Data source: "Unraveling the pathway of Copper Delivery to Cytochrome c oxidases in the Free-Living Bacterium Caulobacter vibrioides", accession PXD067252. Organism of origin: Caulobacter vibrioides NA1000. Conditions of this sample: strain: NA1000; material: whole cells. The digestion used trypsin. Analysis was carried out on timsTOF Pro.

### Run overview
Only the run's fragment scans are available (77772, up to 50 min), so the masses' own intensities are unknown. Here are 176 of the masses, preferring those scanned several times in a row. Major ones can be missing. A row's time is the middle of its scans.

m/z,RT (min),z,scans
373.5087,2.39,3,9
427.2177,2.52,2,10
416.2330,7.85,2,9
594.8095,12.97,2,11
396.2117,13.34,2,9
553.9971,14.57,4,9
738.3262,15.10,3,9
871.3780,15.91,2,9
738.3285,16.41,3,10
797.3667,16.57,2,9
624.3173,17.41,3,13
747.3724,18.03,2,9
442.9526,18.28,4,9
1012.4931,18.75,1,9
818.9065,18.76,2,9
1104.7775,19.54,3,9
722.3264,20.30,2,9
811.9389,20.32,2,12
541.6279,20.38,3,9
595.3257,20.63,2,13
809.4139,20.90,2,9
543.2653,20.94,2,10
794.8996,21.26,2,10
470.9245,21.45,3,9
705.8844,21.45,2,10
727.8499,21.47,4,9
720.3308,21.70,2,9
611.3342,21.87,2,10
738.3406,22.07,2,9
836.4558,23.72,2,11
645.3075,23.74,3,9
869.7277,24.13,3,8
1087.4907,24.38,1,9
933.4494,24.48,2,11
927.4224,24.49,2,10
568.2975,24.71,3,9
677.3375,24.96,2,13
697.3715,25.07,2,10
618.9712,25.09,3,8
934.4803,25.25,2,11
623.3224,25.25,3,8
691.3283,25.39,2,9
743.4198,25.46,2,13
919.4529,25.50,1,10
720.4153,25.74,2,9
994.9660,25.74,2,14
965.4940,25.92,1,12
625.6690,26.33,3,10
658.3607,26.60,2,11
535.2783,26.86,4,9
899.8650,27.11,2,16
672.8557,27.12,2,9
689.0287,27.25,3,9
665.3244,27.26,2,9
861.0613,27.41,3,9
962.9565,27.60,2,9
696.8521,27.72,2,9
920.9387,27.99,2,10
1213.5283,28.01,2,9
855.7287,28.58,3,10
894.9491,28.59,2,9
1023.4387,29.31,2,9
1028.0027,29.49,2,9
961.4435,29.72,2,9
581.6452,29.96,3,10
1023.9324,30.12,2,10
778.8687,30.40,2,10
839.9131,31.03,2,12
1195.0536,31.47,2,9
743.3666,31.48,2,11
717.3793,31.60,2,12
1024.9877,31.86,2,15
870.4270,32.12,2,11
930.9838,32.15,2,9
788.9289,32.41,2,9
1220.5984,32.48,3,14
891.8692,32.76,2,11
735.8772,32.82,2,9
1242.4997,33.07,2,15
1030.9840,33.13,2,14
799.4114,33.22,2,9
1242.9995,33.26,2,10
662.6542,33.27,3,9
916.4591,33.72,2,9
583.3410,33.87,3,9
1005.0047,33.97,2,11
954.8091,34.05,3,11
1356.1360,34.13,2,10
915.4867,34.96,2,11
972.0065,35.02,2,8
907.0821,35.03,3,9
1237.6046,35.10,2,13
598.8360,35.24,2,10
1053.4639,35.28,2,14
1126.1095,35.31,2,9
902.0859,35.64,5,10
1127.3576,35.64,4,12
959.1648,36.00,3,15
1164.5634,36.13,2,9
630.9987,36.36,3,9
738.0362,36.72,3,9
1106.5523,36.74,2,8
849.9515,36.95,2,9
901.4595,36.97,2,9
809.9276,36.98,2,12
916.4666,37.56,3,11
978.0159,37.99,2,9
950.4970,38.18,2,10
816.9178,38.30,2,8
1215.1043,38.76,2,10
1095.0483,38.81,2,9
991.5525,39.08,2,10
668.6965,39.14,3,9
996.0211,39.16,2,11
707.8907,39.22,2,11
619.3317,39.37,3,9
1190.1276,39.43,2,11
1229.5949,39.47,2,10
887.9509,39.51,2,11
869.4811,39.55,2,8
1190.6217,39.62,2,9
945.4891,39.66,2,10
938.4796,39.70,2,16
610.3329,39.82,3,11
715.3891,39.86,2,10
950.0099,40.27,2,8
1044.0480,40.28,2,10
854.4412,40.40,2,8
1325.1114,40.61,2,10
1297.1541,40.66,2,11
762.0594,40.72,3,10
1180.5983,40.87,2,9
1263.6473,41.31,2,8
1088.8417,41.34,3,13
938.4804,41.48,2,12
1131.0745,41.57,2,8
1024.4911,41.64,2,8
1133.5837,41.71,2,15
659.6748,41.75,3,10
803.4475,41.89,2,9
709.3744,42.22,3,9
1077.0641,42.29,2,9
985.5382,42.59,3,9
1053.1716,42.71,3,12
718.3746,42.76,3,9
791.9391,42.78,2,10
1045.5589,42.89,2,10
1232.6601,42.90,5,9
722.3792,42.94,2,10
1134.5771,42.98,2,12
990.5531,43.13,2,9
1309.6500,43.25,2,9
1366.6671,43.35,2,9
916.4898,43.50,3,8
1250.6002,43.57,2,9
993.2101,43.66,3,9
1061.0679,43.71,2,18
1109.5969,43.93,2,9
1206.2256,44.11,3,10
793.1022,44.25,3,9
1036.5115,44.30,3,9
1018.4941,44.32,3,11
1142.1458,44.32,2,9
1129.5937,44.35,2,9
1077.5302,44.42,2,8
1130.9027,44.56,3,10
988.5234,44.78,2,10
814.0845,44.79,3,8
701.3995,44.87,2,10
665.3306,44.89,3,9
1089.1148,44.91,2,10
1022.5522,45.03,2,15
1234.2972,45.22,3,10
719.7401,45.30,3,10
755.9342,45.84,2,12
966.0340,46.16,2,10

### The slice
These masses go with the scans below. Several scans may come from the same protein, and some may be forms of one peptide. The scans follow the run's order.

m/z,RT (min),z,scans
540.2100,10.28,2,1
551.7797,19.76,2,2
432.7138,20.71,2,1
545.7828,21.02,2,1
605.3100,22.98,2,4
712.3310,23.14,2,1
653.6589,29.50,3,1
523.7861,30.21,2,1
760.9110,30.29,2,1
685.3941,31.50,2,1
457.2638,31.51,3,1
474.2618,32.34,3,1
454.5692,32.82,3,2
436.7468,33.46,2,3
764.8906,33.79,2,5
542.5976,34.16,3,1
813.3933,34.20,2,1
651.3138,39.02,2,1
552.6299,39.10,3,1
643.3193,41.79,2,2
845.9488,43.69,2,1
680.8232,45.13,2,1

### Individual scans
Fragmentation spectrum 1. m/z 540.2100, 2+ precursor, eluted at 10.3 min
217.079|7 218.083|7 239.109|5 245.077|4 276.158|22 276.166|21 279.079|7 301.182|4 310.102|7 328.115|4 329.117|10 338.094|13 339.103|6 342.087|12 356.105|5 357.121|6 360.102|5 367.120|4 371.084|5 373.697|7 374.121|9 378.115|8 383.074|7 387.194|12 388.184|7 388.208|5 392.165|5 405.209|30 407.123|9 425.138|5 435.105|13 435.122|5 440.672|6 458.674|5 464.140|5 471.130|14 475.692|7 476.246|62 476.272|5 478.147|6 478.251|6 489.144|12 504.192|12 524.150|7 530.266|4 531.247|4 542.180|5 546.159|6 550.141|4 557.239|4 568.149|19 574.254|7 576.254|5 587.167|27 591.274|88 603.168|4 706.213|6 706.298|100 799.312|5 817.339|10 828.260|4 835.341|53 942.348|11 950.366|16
Labelled peaks:
- 217.079: a2
- 245.077: b2
- 276.166: y2
- 356.105: b3-18
- 360.102: internal DED
- 374.121: b3
- 387.194: y3-18
- 388.184: y3-17
- 405.209: y3
- 471.130: b4-18
- 475.692: y8^2
- 476.246: y4
- 489.144: b4
- 574.254: y5-17
- 591.274: y5
- 706.298: y6
- 817.339: y7-18
- 835.341: y7
- 950.366: y8
Peptide: EDEDDAETR
Posterior probability: 0.99
From: YicC-family protein (CCNA_01752, A0A0H3C858)

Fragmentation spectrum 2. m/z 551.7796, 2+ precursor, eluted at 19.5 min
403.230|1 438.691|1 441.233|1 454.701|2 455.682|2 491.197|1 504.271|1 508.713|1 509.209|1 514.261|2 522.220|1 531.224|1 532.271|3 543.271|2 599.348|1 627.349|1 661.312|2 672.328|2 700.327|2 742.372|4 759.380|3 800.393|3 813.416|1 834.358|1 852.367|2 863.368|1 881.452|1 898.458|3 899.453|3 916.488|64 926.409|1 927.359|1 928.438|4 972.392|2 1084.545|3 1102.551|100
Labelled peaks:
- 403.230: y3
- 514.261: y4-18
- 532.271: y4
- 543.271: prec-17^2
- 661.312: y5
- 672.328: a6
- 700.327: b6
- 800.393: y6-17
- 813.416: b7
- 899.453: y7-17
- 916.488: y7
- 928.438: b8
- 1102.551: prec
Peptide: ADVREELDR
Posterior probability: 0.99
From: YicC-family protein (CCNA_01752, A0A0H3C858)

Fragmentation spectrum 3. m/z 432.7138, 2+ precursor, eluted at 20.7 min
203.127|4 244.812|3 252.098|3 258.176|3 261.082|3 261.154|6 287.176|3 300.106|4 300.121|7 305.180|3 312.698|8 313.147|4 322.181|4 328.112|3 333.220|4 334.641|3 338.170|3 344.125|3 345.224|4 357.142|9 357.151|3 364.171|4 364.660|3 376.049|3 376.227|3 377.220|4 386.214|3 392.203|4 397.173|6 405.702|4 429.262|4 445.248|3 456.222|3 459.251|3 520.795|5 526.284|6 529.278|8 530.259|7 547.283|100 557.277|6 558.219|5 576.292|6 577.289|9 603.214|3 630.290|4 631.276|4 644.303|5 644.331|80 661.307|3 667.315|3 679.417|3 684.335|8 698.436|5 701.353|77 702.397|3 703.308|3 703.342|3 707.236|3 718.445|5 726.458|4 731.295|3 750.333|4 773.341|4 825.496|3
Labelled peaks:
- 300.121: internal PDS
- 345.224: y3
- 357.142: internal GPDS
- 529.278: y5-18
- 530.259: y5-17
- 547.283: y5
- 644.331: y6
- 684.335: y7-17
- 701.353: y7
Peptide: YGPDSIGR
Posterior probability: 0.95
From: Uncharacterized protein CC_0952 (CC_0952, Q45979)

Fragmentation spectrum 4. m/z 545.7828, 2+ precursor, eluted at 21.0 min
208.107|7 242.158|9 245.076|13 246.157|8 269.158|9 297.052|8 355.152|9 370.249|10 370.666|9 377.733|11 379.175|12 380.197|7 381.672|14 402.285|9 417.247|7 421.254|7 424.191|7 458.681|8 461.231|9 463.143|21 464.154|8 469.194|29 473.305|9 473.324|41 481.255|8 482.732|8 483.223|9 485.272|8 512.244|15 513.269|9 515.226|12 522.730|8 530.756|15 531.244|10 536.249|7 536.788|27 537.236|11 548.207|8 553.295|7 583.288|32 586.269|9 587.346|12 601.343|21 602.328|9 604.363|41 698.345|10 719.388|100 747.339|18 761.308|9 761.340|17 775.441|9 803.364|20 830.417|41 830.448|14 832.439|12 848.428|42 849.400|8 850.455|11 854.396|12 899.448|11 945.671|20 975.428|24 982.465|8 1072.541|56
Labelled peaks:
- 402.285: y3
- 469.194: b4-18
- 473.324: y4
- 481.255: y8^2
- 604.363: y5
- 719.388: y6
- 830.417: y7-18
- 848.428: y7
Peptide: ELEDMAVKR
Posterior probability: 0.99
From: Ribosomal protein L11 methyltransferase (CCNA_03536, A0A0H3CDC4)

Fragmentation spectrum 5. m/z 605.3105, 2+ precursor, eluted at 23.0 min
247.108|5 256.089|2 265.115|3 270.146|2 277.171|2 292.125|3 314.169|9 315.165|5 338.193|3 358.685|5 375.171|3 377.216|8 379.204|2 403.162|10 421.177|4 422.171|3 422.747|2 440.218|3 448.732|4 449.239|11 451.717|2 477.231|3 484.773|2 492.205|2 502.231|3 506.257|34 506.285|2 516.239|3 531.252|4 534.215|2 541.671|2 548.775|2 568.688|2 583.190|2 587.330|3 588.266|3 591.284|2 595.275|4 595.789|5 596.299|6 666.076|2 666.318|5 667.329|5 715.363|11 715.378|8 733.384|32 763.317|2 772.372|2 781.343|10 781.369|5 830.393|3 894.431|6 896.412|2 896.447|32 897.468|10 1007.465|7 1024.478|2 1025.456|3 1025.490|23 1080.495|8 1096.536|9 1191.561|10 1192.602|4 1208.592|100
Labelled peaks:
- 314.169: b3
- 358.685: y6-17^2
- 377.216: y3
- 440.218: y7-17^2
- 448.732: y7^2
- 449.239: a4
- 477.231: b4
- 492.205: internal AEYQ
- 506.257: y4
- 548.775: y9^2
- 588.266: b5-17
- 596.299: prec-18^2
- 715.378: y6-18
- 733.384: y6
- 896.447: y7
- 1007.465: y8-18
- 1025.490: y8
- 1096.536: y9
Peptide: LAEYQVETTR
Posterior probability: 0.99
From: Ribosomal protein L11 methyltransferase (CCNA_03536, A0A0H3CDC4)

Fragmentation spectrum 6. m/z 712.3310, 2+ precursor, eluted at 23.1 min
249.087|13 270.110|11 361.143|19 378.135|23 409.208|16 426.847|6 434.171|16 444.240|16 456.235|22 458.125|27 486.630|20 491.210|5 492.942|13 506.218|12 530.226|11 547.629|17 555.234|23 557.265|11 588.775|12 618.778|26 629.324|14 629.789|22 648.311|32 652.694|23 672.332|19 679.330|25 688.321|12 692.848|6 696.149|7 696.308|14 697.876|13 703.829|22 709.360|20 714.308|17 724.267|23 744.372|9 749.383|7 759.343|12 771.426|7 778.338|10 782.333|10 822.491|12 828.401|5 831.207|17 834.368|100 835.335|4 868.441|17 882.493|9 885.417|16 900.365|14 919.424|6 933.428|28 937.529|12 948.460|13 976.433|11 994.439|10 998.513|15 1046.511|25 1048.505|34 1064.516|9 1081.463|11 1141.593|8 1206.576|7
Labelled peaks:
- 249.087: b2
- 378.135: b3
- 491.210: b4
- 506.218: y4
- 629.789: y12-18^2
- 834.368: y8
- 933.428: y9
- 1046.511: y10
Peptide: M(+15.99)TELVGEAASEDR
Posterior probability: 0.90
From: YicC-family protein (CCNA_01752, A0A0H3C858)

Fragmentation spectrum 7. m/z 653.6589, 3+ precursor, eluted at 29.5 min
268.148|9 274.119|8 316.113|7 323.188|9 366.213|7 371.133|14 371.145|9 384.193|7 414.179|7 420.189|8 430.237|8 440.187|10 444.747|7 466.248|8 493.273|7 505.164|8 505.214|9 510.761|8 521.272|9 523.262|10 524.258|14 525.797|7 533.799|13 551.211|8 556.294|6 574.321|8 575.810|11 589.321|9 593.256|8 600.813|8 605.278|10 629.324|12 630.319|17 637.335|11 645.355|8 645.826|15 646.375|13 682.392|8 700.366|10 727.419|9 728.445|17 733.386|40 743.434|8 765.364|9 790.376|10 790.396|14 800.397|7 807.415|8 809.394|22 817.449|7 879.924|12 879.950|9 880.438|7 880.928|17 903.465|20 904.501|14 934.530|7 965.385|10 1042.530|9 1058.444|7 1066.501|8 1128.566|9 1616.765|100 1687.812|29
Labelled peaks:
- 430.237: b5
- 521.272: y10^2
- 765.364: y16^2
- 817.449: y8
- 879.924: y19^2
- 1128.566: y11
- 1616.765: y17
- 1687.812: y18
Peptide: SLAASMAAGASHSDAIGQVSK
Posterior probability: 0.90
From: Secreted protease sapA (sapA, A0A0H3C6K3)

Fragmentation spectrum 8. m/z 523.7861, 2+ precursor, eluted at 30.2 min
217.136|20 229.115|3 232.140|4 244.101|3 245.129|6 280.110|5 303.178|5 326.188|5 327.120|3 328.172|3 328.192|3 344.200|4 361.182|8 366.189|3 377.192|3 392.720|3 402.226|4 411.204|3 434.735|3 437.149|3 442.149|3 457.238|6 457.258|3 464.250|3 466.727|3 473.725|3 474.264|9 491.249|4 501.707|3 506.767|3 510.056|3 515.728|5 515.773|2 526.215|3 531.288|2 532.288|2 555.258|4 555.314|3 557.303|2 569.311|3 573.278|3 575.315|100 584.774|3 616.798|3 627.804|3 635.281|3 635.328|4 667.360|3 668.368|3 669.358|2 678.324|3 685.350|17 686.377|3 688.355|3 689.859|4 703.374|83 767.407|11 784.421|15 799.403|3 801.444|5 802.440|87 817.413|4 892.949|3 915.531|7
Labelled peaks:
- 217.136: a2
- 232.140: y2
- 245.129: b2
- 326.188: b3-18
- 344.200: b3
- 361.182: y3
- 392.720: y7-18^2
- 457.238: y4-17
- 474.264: y4
- 557.303: y5-18
- 575.315: y5
- 668.368: b6-18
- 669.358: b6-17
- 703.374: y6
- 784.421: y7-18
- 802.440: y7
- 915.531: y8
Peptide: MIVQTLEGR
Posterior probability: 0.99
From: Ribosomal protein L11 methyltransferase (CCNA_03536, A0A0H3CDC4)

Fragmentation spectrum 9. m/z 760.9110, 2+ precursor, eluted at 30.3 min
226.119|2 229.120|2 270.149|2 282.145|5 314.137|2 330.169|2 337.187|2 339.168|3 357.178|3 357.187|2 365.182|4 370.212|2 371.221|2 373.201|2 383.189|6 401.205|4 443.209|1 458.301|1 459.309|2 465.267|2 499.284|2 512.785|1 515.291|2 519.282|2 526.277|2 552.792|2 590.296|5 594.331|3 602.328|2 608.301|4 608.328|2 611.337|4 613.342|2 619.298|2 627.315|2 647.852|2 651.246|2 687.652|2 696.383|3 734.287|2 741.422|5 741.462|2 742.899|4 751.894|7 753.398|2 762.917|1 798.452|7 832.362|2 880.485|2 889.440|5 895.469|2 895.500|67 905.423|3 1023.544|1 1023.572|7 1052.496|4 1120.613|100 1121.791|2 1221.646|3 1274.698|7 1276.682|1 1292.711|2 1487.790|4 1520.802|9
Labelled peaks:
- 226.119: internal PQ
- 229.120: b2
- 282.145: b3-18
- 371.221: y7^2
- 383.189: b4-18
- 401.205: b4
- 458.301: y4
- 602.328: y12-18^2
- 608.301: b6-18
- 611.337: y12^2
- 696.383: y14^2
- 741.422: y7
- 751.894: prec-18^2
- 798.452: y8
- 895.500: y9
- 1023.572: y10
- 1120.613: y11
- 1221.646: y12
- 1274.698: y13-18
- 1292.711: y13
Peptide: EVATPQPGPGEALVR
Posterior probability: 0.99
From: Quinone oxidoreductase (CCNA_00809, A0A0H3C6C3)

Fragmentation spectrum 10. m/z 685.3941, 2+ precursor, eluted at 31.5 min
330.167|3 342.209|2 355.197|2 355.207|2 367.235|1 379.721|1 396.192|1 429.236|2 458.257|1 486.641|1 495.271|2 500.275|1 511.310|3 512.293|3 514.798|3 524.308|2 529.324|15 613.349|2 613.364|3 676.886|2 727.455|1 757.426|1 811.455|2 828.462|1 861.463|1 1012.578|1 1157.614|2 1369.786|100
Labelled peaks:
- 330.167: internal IES
- 342.209: b3
- 355.207: internal PTR
- 429.236: b4
- 511.310: y4-18
- 512.293: y4-17
- 514.798: y9^2
- 524.308: b5-18
- 529.324: y4
- 613.349: b6
- 676.886: prec-17^2
- 757.426: y6
- 811.455: y7-17
- 828.462: y7
- 1157.614: y10
Peptide: VIESLALDPTRR
Posterior probability: 0.99
From: Uncharacterized protein CC_0952 (CC_0952, Q45979)

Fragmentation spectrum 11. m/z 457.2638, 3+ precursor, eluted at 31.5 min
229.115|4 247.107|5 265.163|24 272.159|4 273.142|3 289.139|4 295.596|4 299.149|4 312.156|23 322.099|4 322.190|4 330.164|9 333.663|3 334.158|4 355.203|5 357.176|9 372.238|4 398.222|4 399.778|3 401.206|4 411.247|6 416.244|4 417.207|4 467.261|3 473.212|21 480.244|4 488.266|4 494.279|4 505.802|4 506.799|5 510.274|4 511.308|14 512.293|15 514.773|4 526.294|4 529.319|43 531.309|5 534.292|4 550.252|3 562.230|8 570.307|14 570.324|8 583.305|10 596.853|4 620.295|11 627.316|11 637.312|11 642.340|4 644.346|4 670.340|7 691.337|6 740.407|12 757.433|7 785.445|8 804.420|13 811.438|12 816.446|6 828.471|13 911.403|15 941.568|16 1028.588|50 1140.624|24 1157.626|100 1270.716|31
Same neutral mass as scan 10, at another charge and at about the same time. Shared peaks include that scan's y4, y6, y7 and y10.
Labelled peaks:
- 265.163: y4^2
- 272.159: internal SLA
- 312.156: internal IES-18
- 330.164: internal IES
- 401.206: internal ESLA
- 511.308: y4-18
- 512.293: y4-17
- 529.319: y4
- 570.307: y10-18^2
- 627.316: y5-17
- 644.346: y5
- 740.407: y6-17
- 757.433: y6
- 811.438: y7-17
- 828.471: y7
- 941.568: y8
- 1028.588: y9
- 1157.626: y10
- 1270.716: y11
Peptide: VIESLALDPTRR
Posterior probability: 0.99
From: Uncharacterized protein CC_0952 (CC_0952, Q45979)

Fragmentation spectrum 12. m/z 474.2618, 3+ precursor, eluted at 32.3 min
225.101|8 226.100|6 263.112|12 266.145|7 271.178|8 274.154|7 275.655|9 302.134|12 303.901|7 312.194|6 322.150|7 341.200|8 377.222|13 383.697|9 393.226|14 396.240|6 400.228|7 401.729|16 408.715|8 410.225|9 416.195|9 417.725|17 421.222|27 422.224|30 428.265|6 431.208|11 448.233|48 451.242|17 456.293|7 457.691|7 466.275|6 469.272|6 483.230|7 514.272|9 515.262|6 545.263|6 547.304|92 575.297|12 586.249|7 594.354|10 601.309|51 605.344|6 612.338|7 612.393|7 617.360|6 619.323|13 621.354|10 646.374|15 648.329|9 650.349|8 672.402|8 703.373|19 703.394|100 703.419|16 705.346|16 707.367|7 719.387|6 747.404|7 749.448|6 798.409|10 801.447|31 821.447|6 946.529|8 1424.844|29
Labelled peaks:
- 225.101: b2
- 271.178: y2-17
- 274.154: y4^2
- 322.150: b3
- 393.226: y7-17^2
- 401.729: y7^2
- 416.195: internal GVVC(+57.02)
- 421.222: b4
- 431.208: y3-17
- 448.233: y3
- 547.304: y4
- 601.309: b6-18
- 619.323: b6
- 646.374: y5
- 703.394: y6
Peptide: SHPVPTVGVVC(+57.02)LR
Posterior probability: 0.99
From: ADP-ribose pyrophosphatase, nudix family (CCNA_03493, A0A0H3CCE5)

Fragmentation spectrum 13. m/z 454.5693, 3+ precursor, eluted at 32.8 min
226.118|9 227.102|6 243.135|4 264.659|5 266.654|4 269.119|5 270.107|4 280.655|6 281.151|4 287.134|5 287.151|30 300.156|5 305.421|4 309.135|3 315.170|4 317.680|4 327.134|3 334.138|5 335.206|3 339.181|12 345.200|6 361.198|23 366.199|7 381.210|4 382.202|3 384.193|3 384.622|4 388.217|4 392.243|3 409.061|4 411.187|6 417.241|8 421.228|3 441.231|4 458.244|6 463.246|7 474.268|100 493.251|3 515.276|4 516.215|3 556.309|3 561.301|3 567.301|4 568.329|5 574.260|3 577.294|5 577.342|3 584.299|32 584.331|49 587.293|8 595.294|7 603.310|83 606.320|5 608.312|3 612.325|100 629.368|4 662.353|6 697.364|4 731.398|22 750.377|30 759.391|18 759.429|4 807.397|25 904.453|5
Labelled peaks:
- 243.135: internal LE
- 287.134: y2-17
- 287.151: b2-17
- 300.156: internal EGL
- 334.138: internal GFE
- 361.198: b3
- 417.241: y3
- 458.244: b4
- 474.268: y4
- 584.331: a6
- 595.294: b6-17
- 603.310: y5
- 612.325: b6
- 731.398: a7
- 750.377: y6
- 759.391: b7
- 807.397: y7
- 904.453: y8
Peptide: FRGPPGFEGLER
Posterior probability: 0.99
From: YicC-family protein (CCNA_01752, A0A0H3C858)

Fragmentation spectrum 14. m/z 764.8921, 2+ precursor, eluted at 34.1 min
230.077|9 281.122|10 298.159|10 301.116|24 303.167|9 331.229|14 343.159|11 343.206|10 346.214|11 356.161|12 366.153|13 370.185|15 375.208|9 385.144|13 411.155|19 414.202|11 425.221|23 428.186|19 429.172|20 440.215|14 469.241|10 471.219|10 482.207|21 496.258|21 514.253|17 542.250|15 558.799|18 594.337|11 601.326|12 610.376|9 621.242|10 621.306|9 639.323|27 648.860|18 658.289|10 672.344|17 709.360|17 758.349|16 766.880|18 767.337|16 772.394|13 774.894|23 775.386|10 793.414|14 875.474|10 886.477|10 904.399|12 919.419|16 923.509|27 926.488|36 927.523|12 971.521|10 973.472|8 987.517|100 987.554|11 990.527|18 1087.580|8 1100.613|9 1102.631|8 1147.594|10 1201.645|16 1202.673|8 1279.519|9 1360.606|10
Labelled peaks: no assignments
Peptide: no peptide assigned

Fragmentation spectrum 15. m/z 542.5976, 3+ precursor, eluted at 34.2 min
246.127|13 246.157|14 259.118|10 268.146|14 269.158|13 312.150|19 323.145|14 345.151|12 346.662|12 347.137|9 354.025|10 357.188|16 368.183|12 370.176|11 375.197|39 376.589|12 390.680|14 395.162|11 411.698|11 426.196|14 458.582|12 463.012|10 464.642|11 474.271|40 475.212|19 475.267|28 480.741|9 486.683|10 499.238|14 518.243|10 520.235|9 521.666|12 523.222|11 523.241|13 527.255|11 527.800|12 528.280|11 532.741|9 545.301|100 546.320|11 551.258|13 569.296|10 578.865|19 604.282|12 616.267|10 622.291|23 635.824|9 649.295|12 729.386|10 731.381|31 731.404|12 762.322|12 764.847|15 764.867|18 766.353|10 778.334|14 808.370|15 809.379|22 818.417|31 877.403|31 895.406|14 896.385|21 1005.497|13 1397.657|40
Labelled peaks:
- 246.157: y2
- 323.145: internal GAHG
- 357.188: y3-18
- 375.197: y3
- 474.271: y4
- 528.280: y5-17
- 545.301: y5
- 551.258: b6
- 604.282: b7-18
- 622.291: b7
- 731.381: y6
- 808.370: b8
- 818.417: y7
- 877.403: b9-18
- 895.406: b9
- 1397.657: y13
Peptide: VEGAHGAWSWAVEAR
Posterior probability: 0.99
From: YicC-family protein (CCNA_01752, A0A0H3C858)

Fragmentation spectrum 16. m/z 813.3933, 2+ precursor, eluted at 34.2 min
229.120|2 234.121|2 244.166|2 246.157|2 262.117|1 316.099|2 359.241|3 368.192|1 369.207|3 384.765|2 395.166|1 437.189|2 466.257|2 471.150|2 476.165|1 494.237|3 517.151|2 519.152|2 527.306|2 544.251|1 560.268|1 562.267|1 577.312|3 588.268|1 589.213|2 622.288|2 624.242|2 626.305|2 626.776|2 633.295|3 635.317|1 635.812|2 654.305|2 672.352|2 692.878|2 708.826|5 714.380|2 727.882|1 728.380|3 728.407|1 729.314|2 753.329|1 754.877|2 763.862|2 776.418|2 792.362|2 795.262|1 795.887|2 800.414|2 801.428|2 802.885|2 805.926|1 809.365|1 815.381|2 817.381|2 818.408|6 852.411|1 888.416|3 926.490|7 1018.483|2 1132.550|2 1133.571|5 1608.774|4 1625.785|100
The same neutral mass as scan 15, at another charge and at about the same time. Shared peaks include that scan's b7, y2 and y7.
Labelled peaks:
- 229.120: b2
- 246.157: y2
- 494.237: b5
- 622.288: b7
- 626.305: b12^2
- 635.317: y11^2
- 763.862: y14^2
- 800.414: y7-18
- 818.408: y7
- 1132.550: y10
- 1625.785: prec
Peptide: VEGAHGAWSWAVEAR
Posterior probability: 0.90
From: YicC-family protein (CCNA_01752, A0A0H3C858)

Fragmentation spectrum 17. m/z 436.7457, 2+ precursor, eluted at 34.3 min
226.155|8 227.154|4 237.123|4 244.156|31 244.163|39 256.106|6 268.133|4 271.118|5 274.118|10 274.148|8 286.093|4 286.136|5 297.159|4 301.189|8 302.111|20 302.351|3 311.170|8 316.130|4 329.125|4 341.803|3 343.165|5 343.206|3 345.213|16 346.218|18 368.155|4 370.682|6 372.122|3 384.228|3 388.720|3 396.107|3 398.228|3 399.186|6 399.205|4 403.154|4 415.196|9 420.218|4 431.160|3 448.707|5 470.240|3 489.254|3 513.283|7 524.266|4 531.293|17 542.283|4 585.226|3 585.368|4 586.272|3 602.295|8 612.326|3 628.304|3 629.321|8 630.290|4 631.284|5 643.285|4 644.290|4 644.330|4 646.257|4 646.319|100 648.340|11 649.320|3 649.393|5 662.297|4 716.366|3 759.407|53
Labelled peaks:
- 226.155: y2-18
- 244.163: y2
- 274.118: internal DW-28
- 302.111: internal DW
- 345.213: y3
- 415.196: internal LDW
- 513.283: y4-18
- 531.293: y4
- 628.304: y5-18
- 629.321: b5
- 646.319: y5
- 759.407: y6
Peptide: LLDWTPK
Posterior probability: 0.99
From: Uncharacterized protein CC_0952 (CC_0952, Q45979)

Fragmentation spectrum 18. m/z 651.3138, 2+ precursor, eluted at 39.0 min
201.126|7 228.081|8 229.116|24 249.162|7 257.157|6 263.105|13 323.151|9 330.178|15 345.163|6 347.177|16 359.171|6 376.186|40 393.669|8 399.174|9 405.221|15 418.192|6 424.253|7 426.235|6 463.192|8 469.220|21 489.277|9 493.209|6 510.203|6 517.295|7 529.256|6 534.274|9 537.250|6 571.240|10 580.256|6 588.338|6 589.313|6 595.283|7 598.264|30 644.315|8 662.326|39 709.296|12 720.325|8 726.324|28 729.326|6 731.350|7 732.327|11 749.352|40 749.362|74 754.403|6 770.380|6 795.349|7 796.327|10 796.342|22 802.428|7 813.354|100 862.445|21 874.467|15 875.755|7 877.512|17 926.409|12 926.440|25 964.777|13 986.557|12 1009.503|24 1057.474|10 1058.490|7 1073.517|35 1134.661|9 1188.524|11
Labelled peaks:
- 201.126: a2
- 229.116: b2
- 376.186: b3
- 405.221: y3-64
- 469.220: y3
- 489.277: b4
- 537.250: y8^2
- 580.256: y4-18
- 598.264: y4
- 662.326: y5-64
- 709.296: y5-17
- 726.324: y5
- 749.352: y6-64
- 795.349: y6-18
- 796.327: y6-17
- 813.354: y6
- 862.445: y7-64
- 926.440: y7
- 1009.503: y8-64
- 1073.517: y8
- 1188.524: y9
Peptide: LDFLSQEFM(+15.99)R
Posterior probability: 0.99
From: YicC-family protein (CCNA_01752, A0A0H3C858)

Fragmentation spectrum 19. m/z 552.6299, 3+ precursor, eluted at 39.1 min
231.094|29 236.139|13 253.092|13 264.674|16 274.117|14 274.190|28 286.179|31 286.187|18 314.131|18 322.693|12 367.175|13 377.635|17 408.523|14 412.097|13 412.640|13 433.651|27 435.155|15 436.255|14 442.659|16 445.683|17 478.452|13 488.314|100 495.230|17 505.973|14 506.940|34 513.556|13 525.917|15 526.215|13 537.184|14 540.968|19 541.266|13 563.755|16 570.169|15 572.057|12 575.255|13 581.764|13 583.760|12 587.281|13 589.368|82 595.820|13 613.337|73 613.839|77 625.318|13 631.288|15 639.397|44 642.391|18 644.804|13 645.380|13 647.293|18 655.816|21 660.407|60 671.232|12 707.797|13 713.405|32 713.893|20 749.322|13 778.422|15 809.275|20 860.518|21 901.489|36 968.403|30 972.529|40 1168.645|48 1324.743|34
Labelled peaks:
- 231.094: b2
- 314.131: b3-18
- 613.337: y11^2
- 613.839: y11^2 isotope
- 625.318: b12-18^2
- 639.397: y5
- 713.405: y13^2
- 901.489: y7
- 972.529: y8
- 1168.645: y10
- 1324.743: y12
Peptide: TETVGPVAFDHLLTR
Posterior probability: 0.70
Next best: TETVGPVAFDHLITR (confidence 0.30)
The sequence fits with Ile and with Leu.
From: DNA recombination-mediator protein A, SMF family (dprA, A0A0H3C9B5)

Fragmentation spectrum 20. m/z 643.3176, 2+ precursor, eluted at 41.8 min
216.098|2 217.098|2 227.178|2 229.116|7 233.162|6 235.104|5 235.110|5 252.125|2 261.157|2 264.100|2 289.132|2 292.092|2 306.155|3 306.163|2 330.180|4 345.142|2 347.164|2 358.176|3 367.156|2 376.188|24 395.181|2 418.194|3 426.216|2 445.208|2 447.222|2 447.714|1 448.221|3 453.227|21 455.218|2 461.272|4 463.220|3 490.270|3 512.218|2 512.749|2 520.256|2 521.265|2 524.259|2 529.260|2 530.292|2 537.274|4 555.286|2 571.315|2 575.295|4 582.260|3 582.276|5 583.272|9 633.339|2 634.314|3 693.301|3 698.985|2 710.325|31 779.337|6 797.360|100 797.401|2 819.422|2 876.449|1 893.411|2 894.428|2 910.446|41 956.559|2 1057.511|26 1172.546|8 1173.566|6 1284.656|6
Relative to scan 18, the neutral mass is about 15.99 Da lighter. Recurring here: that scan's b2 and b3. Shifted by that mass: that scan's y3 to 453.227, y4 to 582.276, y5 to 710.325, y6 to 797.360, y7 to 910.446.
Labelled peaks:
- 216.098: internal SQ
- 229.116: b2
- 289.132: y2-17
- 306.163: y2
- 345.142: internal SQE
- 358.176: b3-18
- 376.188: b3
- 453.227: y3
- 463.220: internal DFLS
- 520.256: y8-18^2
- 529.260: y8^2
- 582.276: y4
- 634.314: prec-18^2
- 693.301: y5-17
- 710.325: y5
- 779.337: y6-18
- 797.360: y6
- 893.411: y7-17
- 910.446: y7
- 1057.511: y8
- 1172.546: y9
Peptide: LDFLSQEFMR
Posterior probability: 0.99
From: YicC-family protein (CCNA_01752, A0A0H3C858)

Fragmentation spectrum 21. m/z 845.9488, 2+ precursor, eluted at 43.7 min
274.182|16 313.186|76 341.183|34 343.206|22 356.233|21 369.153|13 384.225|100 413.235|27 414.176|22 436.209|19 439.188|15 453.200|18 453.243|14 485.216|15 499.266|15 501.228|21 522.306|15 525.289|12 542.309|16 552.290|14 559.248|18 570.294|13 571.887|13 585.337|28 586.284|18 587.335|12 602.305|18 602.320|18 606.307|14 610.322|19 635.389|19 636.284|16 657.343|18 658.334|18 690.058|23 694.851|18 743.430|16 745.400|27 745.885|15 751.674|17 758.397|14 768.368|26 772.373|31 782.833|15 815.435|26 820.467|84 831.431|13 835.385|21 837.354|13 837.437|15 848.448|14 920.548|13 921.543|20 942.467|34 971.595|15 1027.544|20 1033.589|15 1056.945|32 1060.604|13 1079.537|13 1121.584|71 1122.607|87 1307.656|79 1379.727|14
Labelled peaks:
- 274.182: y2
- 313.186: b3
- 384.225: b4
- 499.266: internal LQAW
- 522.306: y4
- 542.309: a5
- 552.290: b5-18
- 570.294: b5
- 635.389: y5
- 657.343: b6
- 772.373: b7
- 820.467: y7
- 837.437: prec-17^2
- 942.467: b9
- 1121.584: y10
- 1307.656: y11
Peptide: ALQAWSDVANITFVR
Posterior probability: 0.99
From: Secreted protease sapA (sapA, A0A0H3C6K3)

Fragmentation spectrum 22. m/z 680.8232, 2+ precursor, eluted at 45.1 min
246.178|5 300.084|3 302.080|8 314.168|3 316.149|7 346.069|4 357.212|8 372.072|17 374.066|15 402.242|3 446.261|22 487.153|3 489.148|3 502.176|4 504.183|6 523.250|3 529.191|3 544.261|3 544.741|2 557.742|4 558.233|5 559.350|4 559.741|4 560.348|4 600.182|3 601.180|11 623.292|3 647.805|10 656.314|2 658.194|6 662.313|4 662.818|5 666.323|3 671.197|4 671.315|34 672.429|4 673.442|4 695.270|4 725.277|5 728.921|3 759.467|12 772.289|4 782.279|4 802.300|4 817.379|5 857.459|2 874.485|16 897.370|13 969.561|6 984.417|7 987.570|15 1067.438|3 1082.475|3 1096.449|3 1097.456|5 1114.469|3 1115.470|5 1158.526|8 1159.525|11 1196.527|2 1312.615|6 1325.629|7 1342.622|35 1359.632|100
Labelled peaks: no assignments
Peptide: no reliable match

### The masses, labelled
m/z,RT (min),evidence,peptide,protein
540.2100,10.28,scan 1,EDEDDAETR,YicC-family protein (A0A0H3C858)
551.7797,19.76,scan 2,ADVREELDR,YicC-family protein (A0A0H3C858)
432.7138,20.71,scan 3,YGPDSIGR,CC_0952
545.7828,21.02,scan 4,ELEDMAVKR,Ribosomal protein L11 methyltransferase (A0A0H3CDC4)
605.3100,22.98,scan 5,LAEYQVETTR,Ribosomal protein L11 methyltransferase (A0A0H3CDC4)
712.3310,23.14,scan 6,M(+15.99)TELVGEAASEDR,YicC-family protein (A0A0H3C858)
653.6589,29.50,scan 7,SLAASMAAGASHSDAIGQVSK,sapA
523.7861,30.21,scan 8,MIVQTLEGR,Ribosomal protein L11 methyltransferase (A0A0H3CDC4)
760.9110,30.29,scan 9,EVATPQPGPGEALVR,Quinone oxidoreductase (A0A0H3C6C3)
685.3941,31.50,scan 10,VIESLALDPTRR,CC_0952
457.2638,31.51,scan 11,VIESLALDPTRR,CC_0952
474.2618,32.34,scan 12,SHPVPTVGVVC(+57.02)LR,"ADP-ribose pyrophosphatase, nudix family (A0A0H3CCE5)"
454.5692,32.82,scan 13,FRGPPGFEGLER,YicC-family protein (A0A0H3C858)
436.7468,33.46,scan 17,LLDWTPK,CC_0952
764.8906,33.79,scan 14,unknown,-
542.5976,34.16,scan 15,VEGAHGAWSWAVEAR,YicC-family protein (A0A0H3C858)
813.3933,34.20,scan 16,VEGAHGAWSWAVEAR,YicC-family protein (A0A0H3C858)
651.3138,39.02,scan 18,LDFLSQEFM(+15.99)R,YicC-family protein (A0A0H3C858)
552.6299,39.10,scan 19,TETVGPVAFDHLLTR (I or L uncertain),dprA
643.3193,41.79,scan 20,LDFLSQEFMR,YicC-family protein (A0A0H3C858)
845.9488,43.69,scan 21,ALQAWSDVANITFVR,sapA
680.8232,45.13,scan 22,unknown,-

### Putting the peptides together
- Scans 1, 2, 6, 13, 15, 16, 18 and 20: 6 peptides of YicC-family protein (CCNA_01752, A0A0H3C858). These scans cover residues 12-26, 37-48, 120-128, 194-206, 218-226 and 248-257 of its 293 residues.
- Scans 3, 10, 11 and 17: 3 peptides of Uncharacterized protein CC_0952 (CC_0952, Q45979). These scans cover residues 30-37, 49-60 and 80-86 of its 106 residues.
- Scans 4, 5 and 8: 3 peptides of Ribosomal protein L11 methyltransferase (CCNA_03536, A0A0H3CDC4). These scans cover residues 1-9 and 194-212 of its 219 residues.
- Scans 7 and 21: 2 peptides of Secreted protease sapA (sapA, A0A0H3C6K3). These scans cover residues 105-119 and 460-480 of its 658 residues.